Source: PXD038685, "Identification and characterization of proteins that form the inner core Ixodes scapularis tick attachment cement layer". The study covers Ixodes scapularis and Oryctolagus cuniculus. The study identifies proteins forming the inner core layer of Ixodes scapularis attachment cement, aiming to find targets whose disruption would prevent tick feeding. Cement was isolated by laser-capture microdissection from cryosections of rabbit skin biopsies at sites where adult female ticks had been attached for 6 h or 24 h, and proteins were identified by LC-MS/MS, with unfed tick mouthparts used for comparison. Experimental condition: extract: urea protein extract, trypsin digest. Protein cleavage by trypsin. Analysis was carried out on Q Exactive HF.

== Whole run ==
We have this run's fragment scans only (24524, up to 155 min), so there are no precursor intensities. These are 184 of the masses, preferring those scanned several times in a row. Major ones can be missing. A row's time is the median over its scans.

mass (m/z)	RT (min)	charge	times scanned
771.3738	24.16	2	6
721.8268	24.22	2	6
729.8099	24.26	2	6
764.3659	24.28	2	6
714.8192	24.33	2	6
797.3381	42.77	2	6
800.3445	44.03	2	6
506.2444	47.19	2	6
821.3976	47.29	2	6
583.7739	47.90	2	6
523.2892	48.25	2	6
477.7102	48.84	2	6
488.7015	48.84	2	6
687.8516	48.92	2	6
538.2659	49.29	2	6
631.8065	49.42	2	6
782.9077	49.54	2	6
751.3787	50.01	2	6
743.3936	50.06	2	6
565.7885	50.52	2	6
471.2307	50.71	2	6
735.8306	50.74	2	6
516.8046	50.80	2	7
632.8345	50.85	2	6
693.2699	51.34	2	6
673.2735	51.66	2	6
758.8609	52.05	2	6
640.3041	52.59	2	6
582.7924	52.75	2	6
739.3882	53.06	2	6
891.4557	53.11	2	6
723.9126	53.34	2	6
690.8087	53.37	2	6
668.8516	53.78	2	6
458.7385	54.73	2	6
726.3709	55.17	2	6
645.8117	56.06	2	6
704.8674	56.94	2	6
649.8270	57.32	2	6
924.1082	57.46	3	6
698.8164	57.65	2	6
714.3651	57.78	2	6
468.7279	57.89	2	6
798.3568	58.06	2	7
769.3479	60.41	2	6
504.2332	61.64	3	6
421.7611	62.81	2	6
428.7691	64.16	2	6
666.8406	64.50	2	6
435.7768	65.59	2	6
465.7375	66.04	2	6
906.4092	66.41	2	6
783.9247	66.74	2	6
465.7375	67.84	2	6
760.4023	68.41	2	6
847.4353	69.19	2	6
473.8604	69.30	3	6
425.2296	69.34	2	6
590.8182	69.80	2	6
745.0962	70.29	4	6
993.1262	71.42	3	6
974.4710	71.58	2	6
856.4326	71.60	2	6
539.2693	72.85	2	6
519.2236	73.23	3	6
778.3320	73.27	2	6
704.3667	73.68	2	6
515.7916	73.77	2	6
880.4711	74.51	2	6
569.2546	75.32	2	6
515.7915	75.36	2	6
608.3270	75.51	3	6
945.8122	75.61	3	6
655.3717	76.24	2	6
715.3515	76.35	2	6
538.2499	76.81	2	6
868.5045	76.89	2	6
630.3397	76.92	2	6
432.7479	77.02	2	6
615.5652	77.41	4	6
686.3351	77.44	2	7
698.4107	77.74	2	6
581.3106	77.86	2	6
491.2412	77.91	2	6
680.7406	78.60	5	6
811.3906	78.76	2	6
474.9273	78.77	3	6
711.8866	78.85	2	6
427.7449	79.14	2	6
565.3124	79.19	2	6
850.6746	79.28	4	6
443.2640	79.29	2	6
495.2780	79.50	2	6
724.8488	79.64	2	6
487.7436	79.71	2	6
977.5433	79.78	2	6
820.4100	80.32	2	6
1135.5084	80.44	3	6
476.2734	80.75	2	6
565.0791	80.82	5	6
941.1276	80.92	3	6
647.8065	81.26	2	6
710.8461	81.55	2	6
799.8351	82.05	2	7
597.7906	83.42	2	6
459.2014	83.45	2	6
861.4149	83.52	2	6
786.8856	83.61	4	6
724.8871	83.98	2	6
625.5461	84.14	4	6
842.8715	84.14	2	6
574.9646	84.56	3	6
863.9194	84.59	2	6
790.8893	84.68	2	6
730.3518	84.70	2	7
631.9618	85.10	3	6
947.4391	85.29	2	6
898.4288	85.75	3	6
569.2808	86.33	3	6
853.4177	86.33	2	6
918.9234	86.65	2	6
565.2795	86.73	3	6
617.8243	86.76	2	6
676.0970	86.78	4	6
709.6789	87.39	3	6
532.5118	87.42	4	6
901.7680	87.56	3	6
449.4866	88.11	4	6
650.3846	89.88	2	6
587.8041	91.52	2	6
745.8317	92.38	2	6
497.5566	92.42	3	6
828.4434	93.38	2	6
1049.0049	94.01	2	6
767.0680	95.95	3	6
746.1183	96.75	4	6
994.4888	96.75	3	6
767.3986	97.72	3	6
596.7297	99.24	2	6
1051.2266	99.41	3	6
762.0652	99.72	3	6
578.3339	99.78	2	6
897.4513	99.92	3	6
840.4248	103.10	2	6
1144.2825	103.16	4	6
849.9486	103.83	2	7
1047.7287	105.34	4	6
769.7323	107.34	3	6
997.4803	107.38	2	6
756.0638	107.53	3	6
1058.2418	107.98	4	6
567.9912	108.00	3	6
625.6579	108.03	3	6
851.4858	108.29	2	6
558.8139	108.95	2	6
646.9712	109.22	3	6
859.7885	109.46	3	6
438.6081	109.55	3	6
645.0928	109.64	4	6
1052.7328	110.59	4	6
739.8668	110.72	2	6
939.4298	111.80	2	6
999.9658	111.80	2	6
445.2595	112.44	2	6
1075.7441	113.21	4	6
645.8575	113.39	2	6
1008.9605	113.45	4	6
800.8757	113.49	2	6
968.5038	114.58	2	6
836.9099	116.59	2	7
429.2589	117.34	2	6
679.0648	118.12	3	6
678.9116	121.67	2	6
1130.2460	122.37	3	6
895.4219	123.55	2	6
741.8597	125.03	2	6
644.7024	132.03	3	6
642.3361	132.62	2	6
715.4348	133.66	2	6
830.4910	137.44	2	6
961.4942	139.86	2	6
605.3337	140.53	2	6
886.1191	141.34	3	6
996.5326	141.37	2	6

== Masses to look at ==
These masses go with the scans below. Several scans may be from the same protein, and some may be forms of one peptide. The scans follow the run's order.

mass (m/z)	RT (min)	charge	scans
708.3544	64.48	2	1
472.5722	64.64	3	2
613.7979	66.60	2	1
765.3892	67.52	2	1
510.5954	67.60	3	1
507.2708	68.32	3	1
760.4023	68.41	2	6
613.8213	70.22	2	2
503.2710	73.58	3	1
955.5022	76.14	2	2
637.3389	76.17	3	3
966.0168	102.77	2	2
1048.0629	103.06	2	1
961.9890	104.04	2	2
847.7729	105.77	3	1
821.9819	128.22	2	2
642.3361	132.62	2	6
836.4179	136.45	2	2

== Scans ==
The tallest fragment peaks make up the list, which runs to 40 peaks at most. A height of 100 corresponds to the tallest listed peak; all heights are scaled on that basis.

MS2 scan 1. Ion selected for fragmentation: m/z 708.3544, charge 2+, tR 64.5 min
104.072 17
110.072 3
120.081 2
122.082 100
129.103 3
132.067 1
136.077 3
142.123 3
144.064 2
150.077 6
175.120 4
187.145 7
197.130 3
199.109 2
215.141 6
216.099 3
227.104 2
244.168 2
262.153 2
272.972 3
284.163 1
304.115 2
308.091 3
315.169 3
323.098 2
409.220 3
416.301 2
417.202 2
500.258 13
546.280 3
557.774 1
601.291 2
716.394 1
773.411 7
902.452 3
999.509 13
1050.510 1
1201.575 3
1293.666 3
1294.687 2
First choice: ITSDPEGGLHFSR (99%)
Source protein: Putative neuronal cell adhesion molecule (A0A4D5S5F2)
What each peak is:
ion	m/z
immonium H	110.072
immonium F	120.081
y(1)	175.120
a(2)	187.145
b(2)-H2O	197.130
b(2)	215.141
y(2)	262.153
b(3)-H2O	284.163
internal TSD	304.115
y(3)	409.220
b(4)	417.202
y(9) 2+	500.258
y(4)	546.280
y(10) 2+	557.774
y(11) 2+	601.291
y(6)	716.394
y(7)	773.411
y(8)	902.452
y(9)	999.509
y(11)	1201.575

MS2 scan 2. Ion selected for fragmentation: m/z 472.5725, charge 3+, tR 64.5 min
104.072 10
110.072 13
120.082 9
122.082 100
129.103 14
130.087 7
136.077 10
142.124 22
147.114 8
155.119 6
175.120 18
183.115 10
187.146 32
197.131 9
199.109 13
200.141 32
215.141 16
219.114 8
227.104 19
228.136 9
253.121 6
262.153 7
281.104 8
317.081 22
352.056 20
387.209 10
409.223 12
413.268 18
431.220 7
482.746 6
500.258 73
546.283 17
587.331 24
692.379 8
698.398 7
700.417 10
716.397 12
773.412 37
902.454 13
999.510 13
Same neutral mass as scan 1, at another charge and at about the same time. Shared peaks include scan 1's y(2), y(3), y(4), y(6), y(7), y(8), y(9) and y(9) 2+.
First choice: ITSDPEGGLHFSR (99%)
Source protein: Putative neuronal cell adhesion molecule (A0A4D5S5F2)
What each peak is:
ion	m/z
immonium H	110.072
immonium F	120.082
y(1)	175.120
a(2)	187.146
b(2)-H2O	197.131
internal PE-CO	199.109
b(2)	215.141
internal PE	227.104
internal GGL	228.136
y(2)	262.153
y(7) 2+	387.209
y(3)	409.223
y(9) 2+	500.258
y(4)	546.283
y(6)	716.397
y(7)	773.412
y(8)	902.454
y(9)	999.510

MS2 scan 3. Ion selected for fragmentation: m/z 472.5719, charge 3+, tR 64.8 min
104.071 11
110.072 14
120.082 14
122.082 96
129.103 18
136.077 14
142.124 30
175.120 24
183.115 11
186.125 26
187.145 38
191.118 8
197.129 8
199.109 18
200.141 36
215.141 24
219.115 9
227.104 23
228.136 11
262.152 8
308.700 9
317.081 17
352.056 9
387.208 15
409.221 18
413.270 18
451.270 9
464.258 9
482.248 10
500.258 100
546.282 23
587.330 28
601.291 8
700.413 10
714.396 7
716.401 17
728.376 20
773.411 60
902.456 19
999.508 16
Same neutral mass as scan 1, in a different charge state and at about the same time. Recurring here: scan 1's y(2), y(3), y(4), y(7), y(8), y(9), y(9) 2+ and y(11) 2+.
First choice: ITSDPEGGLHFSR (99%)
Source protein: Putative neuronal cell adhesion molecule (A0A4D5S5F2)
What each peak is:
ion	m/z
immonium H	110.072
immonium F	120.082
y(1)	175.120
a(2)	187.145
b(2)-H2O	197.129
internal PE-CO	199.109
b(2)	215.141
internal PE	227.104
internal GGL	228.136
y(2)	262.152
y(7) 2+	387.208
y(3)	409.221
y(9) 2+	500.258
y(4)	546.282
y(11) 2+	601.291
y(7)	773.411
y(8)	902.456
y(9)	999.508

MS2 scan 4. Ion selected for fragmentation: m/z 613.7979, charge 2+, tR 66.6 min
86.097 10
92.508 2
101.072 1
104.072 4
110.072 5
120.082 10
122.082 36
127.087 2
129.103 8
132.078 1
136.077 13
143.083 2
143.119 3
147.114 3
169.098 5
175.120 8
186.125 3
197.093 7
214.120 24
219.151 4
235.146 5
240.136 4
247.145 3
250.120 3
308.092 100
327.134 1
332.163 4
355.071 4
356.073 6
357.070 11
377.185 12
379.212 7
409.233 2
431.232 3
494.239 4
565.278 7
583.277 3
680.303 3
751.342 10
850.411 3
First choice: VNYVADADGFR (99%)
Source protein: Cuticle protein, putative (IscW_ISCW009312, B7Q1P0)
What each peak is:
ion	m/z
immonium F	120.082
immonium Y	136.077
y(1)	175.120
a(2)	186.125
b(2)-NH3	197.093
b(2)	214.120
b(3)	377.185
y(3)	379.212
y(4)	494.239
y(5)	565.278
y(6)	680.303
y(7)	751.342
y(8)	850.411

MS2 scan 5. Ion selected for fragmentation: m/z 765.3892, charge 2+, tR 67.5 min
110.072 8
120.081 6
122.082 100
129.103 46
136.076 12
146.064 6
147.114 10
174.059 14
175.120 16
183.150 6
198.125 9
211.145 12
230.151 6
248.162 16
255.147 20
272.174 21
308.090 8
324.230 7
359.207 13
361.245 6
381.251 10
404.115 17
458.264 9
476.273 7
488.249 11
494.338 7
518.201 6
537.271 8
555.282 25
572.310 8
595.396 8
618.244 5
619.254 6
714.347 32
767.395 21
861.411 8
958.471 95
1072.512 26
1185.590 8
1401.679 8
First choice: KSELNPFPEESPR (99%)
Source protein: Putative neuronal cell adhesion molecule (A0A4D5S5F2)
What each peak is:
ion	m/z
immonium F	120.081
y(1)	175.120
b(2)-H2O	198.125
y(2)-NH3	255.147
y(2)	272.174
y(3)	359.207
b(4)	458.264
y(4)	488.249
b(5)-NH3	555.282
b(5)	572.310
y(6)	714.347
y(7)	861.411
y(8)	958.471
y(9)	1072.512
y(10)	1185.590
y(12)	1401.679

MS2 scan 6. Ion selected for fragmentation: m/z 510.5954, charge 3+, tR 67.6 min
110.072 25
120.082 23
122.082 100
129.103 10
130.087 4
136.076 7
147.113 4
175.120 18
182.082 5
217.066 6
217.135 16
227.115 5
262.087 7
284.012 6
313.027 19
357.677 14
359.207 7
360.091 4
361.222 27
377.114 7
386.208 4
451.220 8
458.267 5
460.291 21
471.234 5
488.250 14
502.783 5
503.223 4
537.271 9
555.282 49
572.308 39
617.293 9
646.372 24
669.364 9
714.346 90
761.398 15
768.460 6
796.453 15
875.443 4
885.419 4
Same neutral mass as scan 5, in a different charge state and at about the same time. The peaks in common include scan 5's b(4), b(5), y(1), y(3), y(4) and y(6).
First choice: KSELNPFPEESPR (99%)
Source protein: Putative neuronal cell adhesion molecule (A0A4D5S5F2)
What each peak is:
ion	m/z
immonium F	120.082
y(1)	175.120
y(6) 2+	357.677
y(3)	359.207
b(4)	458.267
y(4)	488.250
b(5)-NH3	555.282
b(5)	572.308
y(5)	617.293
b(6)	669.364
y(6)	714.346

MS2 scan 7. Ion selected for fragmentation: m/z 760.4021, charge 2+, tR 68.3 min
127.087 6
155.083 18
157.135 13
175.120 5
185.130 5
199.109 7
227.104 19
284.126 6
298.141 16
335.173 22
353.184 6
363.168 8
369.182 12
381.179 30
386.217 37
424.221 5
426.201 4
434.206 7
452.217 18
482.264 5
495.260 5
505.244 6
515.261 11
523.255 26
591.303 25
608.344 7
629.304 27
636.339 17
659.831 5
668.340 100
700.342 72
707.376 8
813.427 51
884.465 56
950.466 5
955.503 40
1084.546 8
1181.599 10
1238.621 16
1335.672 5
First choice: ALPGPEAAIANEPNR (99%)
Source protein: Cuticular protein, putative (IscW_ISCW024407, B7PPI1)
What each peak is:
ion	m/z
internal PG-CO	127.087
internal PG	155.083
a(2)	157.135
y(1)	175.120
b(2)	185.130
internal PE-CO	199.109
internal PE	227.104
internal GPE	284.126
internal PEA	298.141
internal PEAA	369.182
internal PGPE	381.179
y(3)	386.217
internal PGPEA	452.217
internal PEAAI	482.264
y(4)	515.261
internal PGPEAA	523.255
y(11) 2+	591.303
a(7)	608.344
y(5)	629.304
b(7)	636.339
y(13)-NH3 2+	659.831
y(13) 2+	668.340
y(6)	700.342
b(8)	707.376
y(7)	813.427
y(8)	884.465
y(9)	955.503
y(10)	1084.546
y(11)	1181.599
y(12)	1238.621
y(13)	1335.672

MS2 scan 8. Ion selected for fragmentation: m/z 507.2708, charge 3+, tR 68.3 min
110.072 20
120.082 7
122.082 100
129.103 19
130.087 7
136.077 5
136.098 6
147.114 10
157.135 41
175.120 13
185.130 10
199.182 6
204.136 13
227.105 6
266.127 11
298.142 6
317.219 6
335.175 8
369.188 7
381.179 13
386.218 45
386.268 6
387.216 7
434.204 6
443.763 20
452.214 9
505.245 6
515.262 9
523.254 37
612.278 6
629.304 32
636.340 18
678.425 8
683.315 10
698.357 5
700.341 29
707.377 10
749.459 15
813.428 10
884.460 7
The same neutral mass as scan 7, at another charge and at about the same time. The peaks in common include that scan's b(8), y(1), y(3), y(4), y(5), y(6), y(7) and y(8).
First choice: ALPGPEAAIANEPNR (99%)
Source protein: Cuticular protein, putative (IscW_ISCW024407, B7PPI1)
What each peak is:
ion	m/z
a(2)	157.135
y(1)	175.120
b(2)	185.130
internal PE	227.105
internal PEA	298.142
y(3)-NH3	369.188
internal PGPE	381.179
y(3)	386.218
internal PGPEA	452.214
y(4)	515.262
internal PGPEAA	523.254
y(5)-NH3	612.278
y(5)	629.304
b(7)	636.340
y(6)-NH3	683.315
y(6)	700.341
b(8)	707.377
y(7)	813.428
y(8)	884.460

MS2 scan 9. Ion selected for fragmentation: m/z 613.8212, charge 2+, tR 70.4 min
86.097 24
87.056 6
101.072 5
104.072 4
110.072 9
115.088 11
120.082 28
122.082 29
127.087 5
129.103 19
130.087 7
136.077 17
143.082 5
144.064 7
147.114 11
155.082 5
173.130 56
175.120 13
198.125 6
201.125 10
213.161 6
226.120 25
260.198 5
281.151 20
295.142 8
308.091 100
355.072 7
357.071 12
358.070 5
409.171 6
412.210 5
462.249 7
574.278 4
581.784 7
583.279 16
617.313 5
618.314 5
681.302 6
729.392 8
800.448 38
First choice: GGSPQPQITWR (55%)
Source protein: Putative neuronal cell adhesion molecule (A0A4D5S5F2), if the peptide is right
What each peak is:
ion	m/z
immonium L/I	86.097
a(2)	87.056
immonium Q	101.072
y(1)	175.120
y(3)	462.249
y(6)	800.448

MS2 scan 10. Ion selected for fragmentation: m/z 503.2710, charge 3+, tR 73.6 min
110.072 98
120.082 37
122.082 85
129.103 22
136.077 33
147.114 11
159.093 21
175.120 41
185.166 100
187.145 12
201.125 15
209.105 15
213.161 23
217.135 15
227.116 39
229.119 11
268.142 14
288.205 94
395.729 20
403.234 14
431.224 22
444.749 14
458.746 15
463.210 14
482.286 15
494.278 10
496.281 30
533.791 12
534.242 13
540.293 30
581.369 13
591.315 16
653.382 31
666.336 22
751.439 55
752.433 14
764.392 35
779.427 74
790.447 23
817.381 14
First choice: VLDNGDLQLHN(deam)LR (99%)
Source protein: Putative neuronal cell adhesion molecule (A0A4D5S5F2)
What each peak is:
ion	m/z
immonium H	110.072
y(1)	175.120
a(2)	185.166
b(2)	213.161
y(2)	288.205
y(3)	403.234
y(9) 2+	533.791
y(4)	540.293
y(5)	653.382

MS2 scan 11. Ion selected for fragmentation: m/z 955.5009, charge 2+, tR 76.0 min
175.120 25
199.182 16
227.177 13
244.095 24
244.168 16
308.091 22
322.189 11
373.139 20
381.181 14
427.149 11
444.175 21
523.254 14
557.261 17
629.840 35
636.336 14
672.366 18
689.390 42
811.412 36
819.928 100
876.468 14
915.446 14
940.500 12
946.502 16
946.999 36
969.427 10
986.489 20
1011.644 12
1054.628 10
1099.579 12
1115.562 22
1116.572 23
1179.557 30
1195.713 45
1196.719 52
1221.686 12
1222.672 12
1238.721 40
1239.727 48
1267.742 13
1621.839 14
First choice: SALPGPEAAIANEPNRFR (90%)
Source protein: Cuticular protein, putative (IscW_ISCW024407, B7PPI1)
What each peak is:
ion	m/z
y(1)	175.120
internal NE	244.095
a(3)	244.168
y(2)	322.189
internal PGPE	381.181
internal PGPEAA	523.254
y(11) 2+	629.840
y(5)-NH3	672.366
y(5)	689.390
y(15)-NH3 2+	811.412
y(15) 2+	819.928
y(16) 2+	876.468
y(7)-NH3	915.446
p-H2O 2+	946.502
p-NH3 2+	946.999
y(8)-NH3	986.489
y(9)-NH3	1099.579
y(15)-NH3	1621.839

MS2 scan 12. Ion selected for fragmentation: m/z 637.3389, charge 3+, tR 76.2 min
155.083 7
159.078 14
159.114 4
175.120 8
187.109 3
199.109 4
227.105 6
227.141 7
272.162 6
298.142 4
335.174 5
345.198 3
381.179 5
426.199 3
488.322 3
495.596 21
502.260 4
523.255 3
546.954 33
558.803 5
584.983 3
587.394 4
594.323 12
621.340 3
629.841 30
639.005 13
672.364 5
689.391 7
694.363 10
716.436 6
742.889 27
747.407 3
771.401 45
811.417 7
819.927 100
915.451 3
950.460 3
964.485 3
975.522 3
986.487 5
The same neutral mass as scan 11, at another charge and at about the same time. The peaks in common include scan 11's y(1), y(5), y(11) 2+ and y(15) 2+.
First choice: SALPGPEAAIANEPNRFR (99%)
Source protein: Cuticular protein, putative (IscW_ISCW024407, B7PPI1)
What each peak is:
ion	m/z
internal PG	155.083
b(2)	159.078
y(1)	175.120
internal PE-CO	199.109
internal PE	227.105
b(3)	272.162
internal PEA	298.142
y(5) 2+	345.198
internal PGPE	381.179
y(8) 2+	502.260
internal PGPEAA	523.255
y(15) 3+	546.954
y(9) 2+	558.803
y(10) 2+	594.323
y(11) 2+	629.841
y(5)-NH3	672.364
y(5)	689.391
y(12) 2+	694.363
y(13) 2+	742.889
y(14) 2+	771.401
y(15)-NH3 2+	811.417
y(15) 2+	819.927
y(7)-NH3	915.451
y(8)-NH3	986.487

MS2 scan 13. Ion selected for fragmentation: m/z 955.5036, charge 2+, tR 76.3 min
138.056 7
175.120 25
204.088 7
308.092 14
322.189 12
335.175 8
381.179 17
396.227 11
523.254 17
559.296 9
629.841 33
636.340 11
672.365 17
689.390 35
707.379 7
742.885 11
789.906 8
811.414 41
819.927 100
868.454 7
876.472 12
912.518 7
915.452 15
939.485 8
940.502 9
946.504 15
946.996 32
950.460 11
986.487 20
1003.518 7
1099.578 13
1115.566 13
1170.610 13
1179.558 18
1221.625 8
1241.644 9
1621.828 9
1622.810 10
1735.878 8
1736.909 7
The same neutral mass as scan 12, at another charge and at about the same time. Shared peaks include that scan's y(1), y(5), y(11) 2+, y(13) 2+ and y(15) 2+.
First choice: SALPGPEAAIANEPNRFR (90%)
Source protein: Cuticular protein, putative (IscW_ISCW024407, B7PPI1)
What each peak is:
ion	m/z
y(1)	175.120
y(2)	322.189
internal PGPE	381.179
internal PGPEAA	523.254
y(11) 2+	629.841
y(5)-NH3	672.365
y(5)	689.390
y(13) 2+	742.885
y(15)-NH3 2+	811.414
y(15) 2+	819.927
b(17) 2+	868.454
y(16) 2+	876.472
y(7)-NH3	915.452
p-H2O 2+	946.504
p-NH3 2+	946.996
y(8)-NH3	986.487
y(8)	1003.518
y(9)-NH3	1099.578
y(10)-NH3	1170.610
b(13)	1221.625
y(11)-NH3	1241.644
y(15)-NH3	1621.828
b(17)	1735.878

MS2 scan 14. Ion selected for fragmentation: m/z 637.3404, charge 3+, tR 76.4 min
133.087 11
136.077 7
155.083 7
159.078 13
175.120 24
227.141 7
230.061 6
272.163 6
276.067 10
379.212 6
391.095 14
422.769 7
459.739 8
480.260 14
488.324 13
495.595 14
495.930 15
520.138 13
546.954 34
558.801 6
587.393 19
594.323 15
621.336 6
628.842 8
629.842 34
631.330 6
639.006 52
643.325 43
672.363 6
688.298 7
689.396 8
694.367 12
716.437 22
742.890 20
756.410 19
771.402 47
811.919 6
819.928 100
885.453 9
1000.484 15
The same precursor as scan 12 and at about the same time. Recurring here: scan 12's y(9) 2+, y(10) 2+, y(11) 2+, y(12) 2+, y(13) 2+, y(14) 2+, y(15) 2+ and y(15) 3+.
First choice: SALPGPEAAIANEPNRFR (99%)
Source protein: Cuticular protein, putative (IscW_ISCW024407, B7PPI1)
What each peak is:
ion	m/z
internal PG	155.083
b(2)	159.078
y(1)	175.120
b(3)	272.163
y(15) 3+	546.954
y(9) 2+	558.801
y(10) 2+	594.323
y(11) 2+	629.842
p-H2O 3+	631.330
y(5)-NH3	672.363
y(5)	689.396
y(12) 2+	694.367
y(13) 2+	742.890
y(14) 2+	771.402
y(15) 2+	819.928

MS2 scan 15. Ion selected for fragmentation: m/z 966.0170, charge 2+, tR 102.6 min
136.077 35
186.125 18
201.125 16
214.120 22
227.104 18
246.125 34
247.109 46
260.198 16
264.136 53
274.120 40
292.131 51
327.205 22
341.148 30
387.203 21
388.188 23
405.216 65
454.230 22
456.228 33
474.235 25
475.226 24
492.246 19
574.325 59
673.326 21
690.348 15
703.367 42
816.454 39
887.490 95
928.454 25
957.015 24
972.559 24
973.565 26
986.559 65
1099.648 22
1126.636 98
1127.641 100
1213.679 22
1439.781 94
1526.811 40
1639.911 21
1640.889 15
First choice: QYLSPENLVALEGQELK (99%)
Source protein: a variant or close relative of Putative neuronal cell adhesion molecule (A0A4D5S5F2)
What each peak is:
ion	m/z
immonium Y	136.077
internal LS	201.125
internal PE	227.104
y(2)	260.198
a(2)	264.136
b(2)-H2O	274.120
b(2)	292.131
internal NLV	327.205
internal PEN	341.148
b(3)-H2O	387.203
b(3)-NH3	388.188
b(3)	405.216
internal PENL	454.230
b(4)-H2O	474.235
b(4)-NH3	475.226
b(4)	492.246
y(5)	574.325
y(6)	703.367
y(7)	816.454
y(8)	887.490
b(8)-NH3	928.454
p-H2O 2+	957.015
y(9)	986.559
y(10)	1099.648
y(11)	1213.679
y(13)	1439.781
y(14)	1526.811
y(15)	1639.911

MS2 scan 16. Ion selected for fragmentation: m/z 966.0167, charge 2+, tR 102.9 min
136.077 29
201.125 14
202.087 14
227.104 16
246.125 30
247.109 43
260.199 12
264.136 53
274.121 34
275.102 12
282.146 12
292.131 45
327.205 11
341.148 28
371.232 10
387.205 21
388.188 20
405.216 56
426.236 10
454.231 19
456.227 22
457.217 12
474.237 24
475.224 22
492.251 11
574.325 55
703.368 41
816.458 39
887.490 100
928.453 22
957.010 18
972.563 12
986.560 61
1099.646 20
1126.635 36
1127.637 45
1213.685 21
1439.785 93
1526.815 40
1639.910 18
Same precursor as scan 15 and at about the same time. The peaks in common include that scan's y(7), y(8), y(9), y(10), y(11), y(13), y(14) and y(15).
First choice: QYLSPENLVALEGQELK (99%)
Source protein: a variant or close relative of Putative neuronal cell adhesion molecule (A0A4D5S5F2)
What each peak is:
ion	m/z
immonium Y	136.077
internal LS	201.125
internal PE	227.104
y(2)	260.199
a(2)	264.136
b(2)-H2O	274.121
b(2)-NH3	275.102
b(2)	292.131
internal NLV	327.205
internal PEN	341.148
y(3)-H2O	371.232
b(3)-H2O	387.205
b(3)-NH3	388.188
b(3)	405.216
internal PENL	454.231
b(4)-H2O	474.237
b(4)-NH3	475.224
b(4)	492.251
y(5)	574.325
y(6)	703.368
y(7)	816.458
y(8)	887.490
b(8)-NH3	928.453
p-H2O 2+	957.010
y(9)	986.560
y(10)	1099.646
y(11)	1213.685
y(13)	1439.785
y(14)	1526.815
y(15)	1639.910

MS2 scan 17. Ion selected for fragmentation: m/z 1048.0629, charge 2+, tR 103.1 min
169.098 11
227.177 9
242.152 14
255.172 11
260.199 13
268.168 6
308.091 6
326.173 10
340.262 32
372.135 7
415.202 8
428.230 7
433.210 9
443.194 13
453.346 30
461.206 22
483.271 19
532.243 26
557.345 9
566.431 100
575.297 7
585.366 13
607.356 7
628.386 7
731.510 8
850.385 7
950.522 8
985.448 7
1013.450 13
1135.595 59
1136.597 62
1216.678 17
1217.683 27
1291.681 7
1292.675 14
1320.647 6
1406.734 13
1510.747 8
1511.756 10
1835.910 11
First choice: LQWFINGVPLQNAEPNPR picked at isotope +2 (85%)
Source protein: Putative neuronal cell adhesion molecule (A0A4D5S5F2)
What each peak is:
ion	m/z
b(2)	242.152
b(3)	428.230
y(4)	483.271
b(4)	575.297
y(10)	1135.595
y(10) isotope	1136.597
y(12)	1291.681
y(12) isotope	1292.675

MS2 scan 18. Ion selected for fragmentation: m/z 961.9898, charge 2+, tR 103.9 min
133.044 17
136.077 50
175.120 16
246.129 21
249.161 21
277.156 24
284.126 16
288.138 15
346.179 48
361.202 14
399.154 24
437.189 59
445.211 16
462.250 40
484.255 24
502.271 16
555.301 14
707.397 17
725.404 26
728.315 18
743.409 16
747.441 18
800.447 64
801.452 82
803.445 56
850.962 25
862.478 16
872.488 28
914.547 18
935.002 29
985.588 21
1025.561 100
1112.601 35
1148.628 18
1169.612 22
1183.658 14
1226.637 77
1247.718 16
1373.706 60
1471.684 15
First choice: LYC(cam)IFGGSPQPQITWR (99%)
Source protein: Putative neuronal cell adhesion molecule (A0A4D5S5F2)
What each peak is:
ion	m/z
immonium C(cam)	133.044
immonium Y	136.077
y(1)	175.120
a(2)	249.161
b(2)	277.156
internal TW	288.138
y(2)	361.202
b(3)	437.189
y(3)	462.250
y(6)	800.447
y(8)	1025.561
y(9)	1112.601
y(10)	1169.612
y(11)	1226.637
y(12)	1373.706
Probably co-isolated: KGSITSVQAIYVPADDLTDPAPATTFAHLDATTVLSR, 4+, precursor 961.51. Ions: y(7) 747.441, b(8) 801.452, b(9) 872.488, y(11) 1183.658

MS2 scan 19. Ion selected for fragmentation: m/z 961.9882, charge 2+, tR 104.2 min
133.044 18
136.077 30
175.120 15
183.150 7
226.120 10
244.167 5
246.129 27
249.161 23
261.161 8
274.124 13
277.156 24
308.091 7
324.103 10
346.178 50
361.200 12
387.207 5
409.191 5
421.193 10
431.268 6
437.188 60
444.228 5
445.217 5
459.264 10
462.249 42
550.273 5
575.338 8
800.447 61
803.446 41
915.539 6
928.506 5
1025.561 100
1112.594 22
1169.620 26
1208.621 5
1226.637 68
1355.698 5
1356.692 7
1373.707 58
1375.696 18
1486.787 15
Same precursor as scan 18 and at about the same time. The peaks in common include that scan's y(2), y(3), y(6), y(8), y(9), y(10), y(11) and y(12).
First choice: LYC(cam)IFGGSPQPQITWR (99%)
Source protein: Putative neuronal cell adhesion molecule (A0A4D5S5F2)
What each peak is:
ion	m/z
immonium C(cam)	133.044
immonium Y	136.077
y(1)	175.120
internal PQ	226.120
internal C(cam)I-CO	246.129
a(2)	249.161
internal IF	261.161
internal C(cam)I	274.124
b(2)	277.156
internal YC(cam)	324.103
y(2)	361.200
a(3)	409.191
internal C(cam)IF	421.193
b(3)	437.188
y(3)	462.249
b(4)	550.273
y(4)	575.338
y(6)	800.447
y(7)	928.506
y(8)	1025.561
y(9)	1112.594
y(10)	1169.620
y(11)-H2O	1208.621
y(11)	1226.637
y(12)-H2O	1355.698
y(12)-H2O isotope	1356.692
y(12)	1373.707
y(13)	1486.787

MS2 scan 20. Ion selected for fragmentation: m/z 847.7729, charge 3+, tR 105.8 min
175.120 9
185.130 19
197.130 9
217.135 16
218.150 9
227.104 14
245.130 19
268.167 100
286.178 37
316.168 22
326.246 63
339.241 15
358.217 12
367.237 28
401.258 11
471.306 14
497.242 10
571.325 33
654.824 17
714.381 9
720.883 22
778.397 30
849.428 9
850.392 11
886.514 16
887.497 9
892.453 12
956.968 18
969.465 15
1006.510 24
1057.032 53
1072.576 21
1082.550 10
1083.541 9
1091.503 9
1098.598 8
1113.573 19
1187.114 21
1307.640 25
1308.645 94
First choice: APFLTVELDDRPDADEIQEVLR (99%)
Source protein: Glutaredoxin-2, mitochondrial (A0A4D5S0P0)
What each peak is:
ion	m/z
y(1)	175.120
b(3)	316.168
internal PFL	358.217
y(12) 2+	720.883
y(13) 2+	778.397
y(7)	886.514
y(15) 2+	892.453
y(16) 2+	956.968
y(17) 2+	1006.510
y(18) 2+	1057.032
y(9)	1072.576
b(10)-H2O	1083.541
y(19) 2+	1113.573
y(20) 2+	1187.114

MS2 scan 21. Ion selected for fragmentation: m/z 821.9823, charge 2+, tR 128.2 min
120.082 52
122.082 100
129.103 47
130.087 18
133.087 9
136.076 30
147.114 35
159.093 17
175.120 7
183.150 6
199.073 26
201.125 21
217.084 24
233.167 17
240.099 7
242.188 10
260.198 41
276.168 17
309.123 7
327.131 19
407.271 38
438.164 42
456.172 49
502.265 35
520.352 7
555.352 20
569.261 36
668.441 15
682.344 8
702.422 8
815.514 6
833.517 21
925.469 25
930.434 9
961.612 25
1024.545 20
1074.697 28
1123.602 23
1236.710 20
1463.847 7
First choice: (pyro)-QQSEILKDVVIFLK (99%)
Source protein: Putative thioredoxin (A0A4D5S2J5)
What each peak is:
ion	m/z
immonium F	120.082
y(1)-H2O	129.103
y(1)-NH3	130.087
y(1)	147.114
internal SE-H2O	199.073
internal SE	217.084
b(2)	240.099
y(2)-H2O	242.188
y(2)	260.198
b(3)-H2O	309.123
b(3)	327.131
y(3)	407.271
b(4)-H2O	438.164
b(4)	456.172
y(4)	520.352
b(5)	569.261
b(6)	682.344
y(7)-H2O	815.514
y(7)	833.517
b(8)	925.469
y(8)	961.612
b(9)	1024.545
y(9)	1074.697
b(10)	1123.602

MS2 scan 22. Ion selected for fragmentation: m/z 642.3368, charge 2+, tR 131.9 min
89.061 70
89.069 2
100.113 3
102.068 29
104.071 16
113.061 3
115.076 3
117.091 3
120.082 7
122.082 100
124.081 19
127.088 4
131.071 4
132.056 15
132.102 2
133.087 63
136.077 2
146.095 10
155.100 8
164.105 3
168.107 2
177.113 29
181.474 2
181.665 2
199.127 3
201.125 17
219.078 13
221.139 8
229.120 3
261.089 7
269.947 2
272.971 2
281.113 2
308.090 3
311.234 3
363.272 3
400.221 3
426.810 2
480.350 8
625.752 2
First choice: none found

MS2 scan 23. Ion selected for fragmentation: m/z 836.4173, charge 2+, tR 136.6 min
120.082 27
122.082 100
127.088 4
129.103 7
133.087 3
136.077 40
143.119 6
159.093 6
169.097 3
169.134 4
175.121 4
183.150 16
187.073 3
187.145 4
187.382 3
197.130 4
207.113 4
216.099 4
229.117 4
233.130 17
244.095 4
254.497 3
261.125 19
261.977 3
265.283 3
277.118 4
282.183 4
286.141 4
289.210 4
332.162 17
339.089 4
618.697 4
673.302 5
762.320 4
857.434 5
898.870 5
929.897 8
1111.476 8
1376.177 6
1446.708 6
First choice: not identified

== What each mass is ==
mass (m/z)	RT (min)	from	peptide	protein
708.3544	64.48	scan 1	ITSDPEGGLHFSR	Putative neuronal cell adhesion molecule (A0A4D5S5F2)
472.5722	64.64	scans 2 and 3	ITSDPEGGLHFSR	Putative neuronal cell adhesion molecule (A0A4D5S5F2)
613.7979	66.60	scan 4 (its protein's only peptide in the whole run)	VNYVADADGFR	Cuticle protein, putative (B7Q1P0) (rests on one peptide)
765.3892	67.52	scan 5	KSELNPFPEESPR	Putative neuronal cell adhesion molecule (A0A4D5S5F2)
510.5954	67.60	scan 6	KSELNPFPEESPR	Putative neuronal cell adhesion molecule (A0A4D5S5F2)
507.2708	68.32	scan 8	ALPGPEAAIANEPNR	Cuticular protein, putative (B7PPI1)
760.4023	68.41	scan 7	ALPGPEAAIANEPNR	Cuticular protein, putative (B7PPI1)
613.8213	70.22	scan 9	GGSPQPQITWR (uncertain)	Putative neuronal cell adhesion molecule (A0A4D5S5F2), if the peptide is right
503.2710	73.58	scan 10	VLDNGDLQLHN(deam)LR	Putative neuronal cell adhesion molecule (A0A4D5S5F2)
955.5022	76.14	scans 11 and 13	SALPGPEAAIANEPNRFR	Cuticular protein, putative (B7PPI1)
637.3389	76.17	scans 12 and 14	SALPGPEAAIANEPNRFR	Cuticular protein, putative (B7PPI1)
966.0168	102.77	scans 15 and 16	QYLSPENLVALEGQELK	a variant or close relative of Putative neuronal cell adhesion molecule (A0A4D5S5F2)
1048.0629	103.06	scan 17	LQWFINGVPLQNAEPNPR picked at isotope +2	Putative neuronal cell adhesion molecule (A0A4D5S5F2)
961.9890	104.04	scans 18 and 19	LYC(cam)IFGGSPQPQITWR	Putative neuronal cell adhesion molecule (A0A4D5S5F2)
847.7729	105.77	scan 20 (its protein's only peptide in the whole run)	APFLTVELDDRPDADEIQEVLR	Glutaredoxin-2, mitochondrial (A0A4D5S0P0) (rests on one peptide)
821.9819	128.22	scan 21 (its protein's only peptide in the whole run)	(pyro)-QQSEILKDVVIFLK	Putative thioredoxin (A0A4D5S2J5) (rests on one peptide)
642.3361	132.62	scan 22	not assigned	-
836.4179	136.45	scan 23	not assigned	-

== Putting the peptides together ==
- Scans 1, 2, 3, 5, 6, 10, 15, 16, 17, 18 and 19: 6 peptides of Putative neuronal cell adhesion molecule (A0A4D5S5F2) or of its close relatives. Scan 9 may belong here too.
- Scans 7, 8, 11, 12, 13 and 14: 2 peptides of Cuticular protein, putative (IscW_ISCW024407, B7PPI1). These scans cover residues 90-107 of its 117 residues.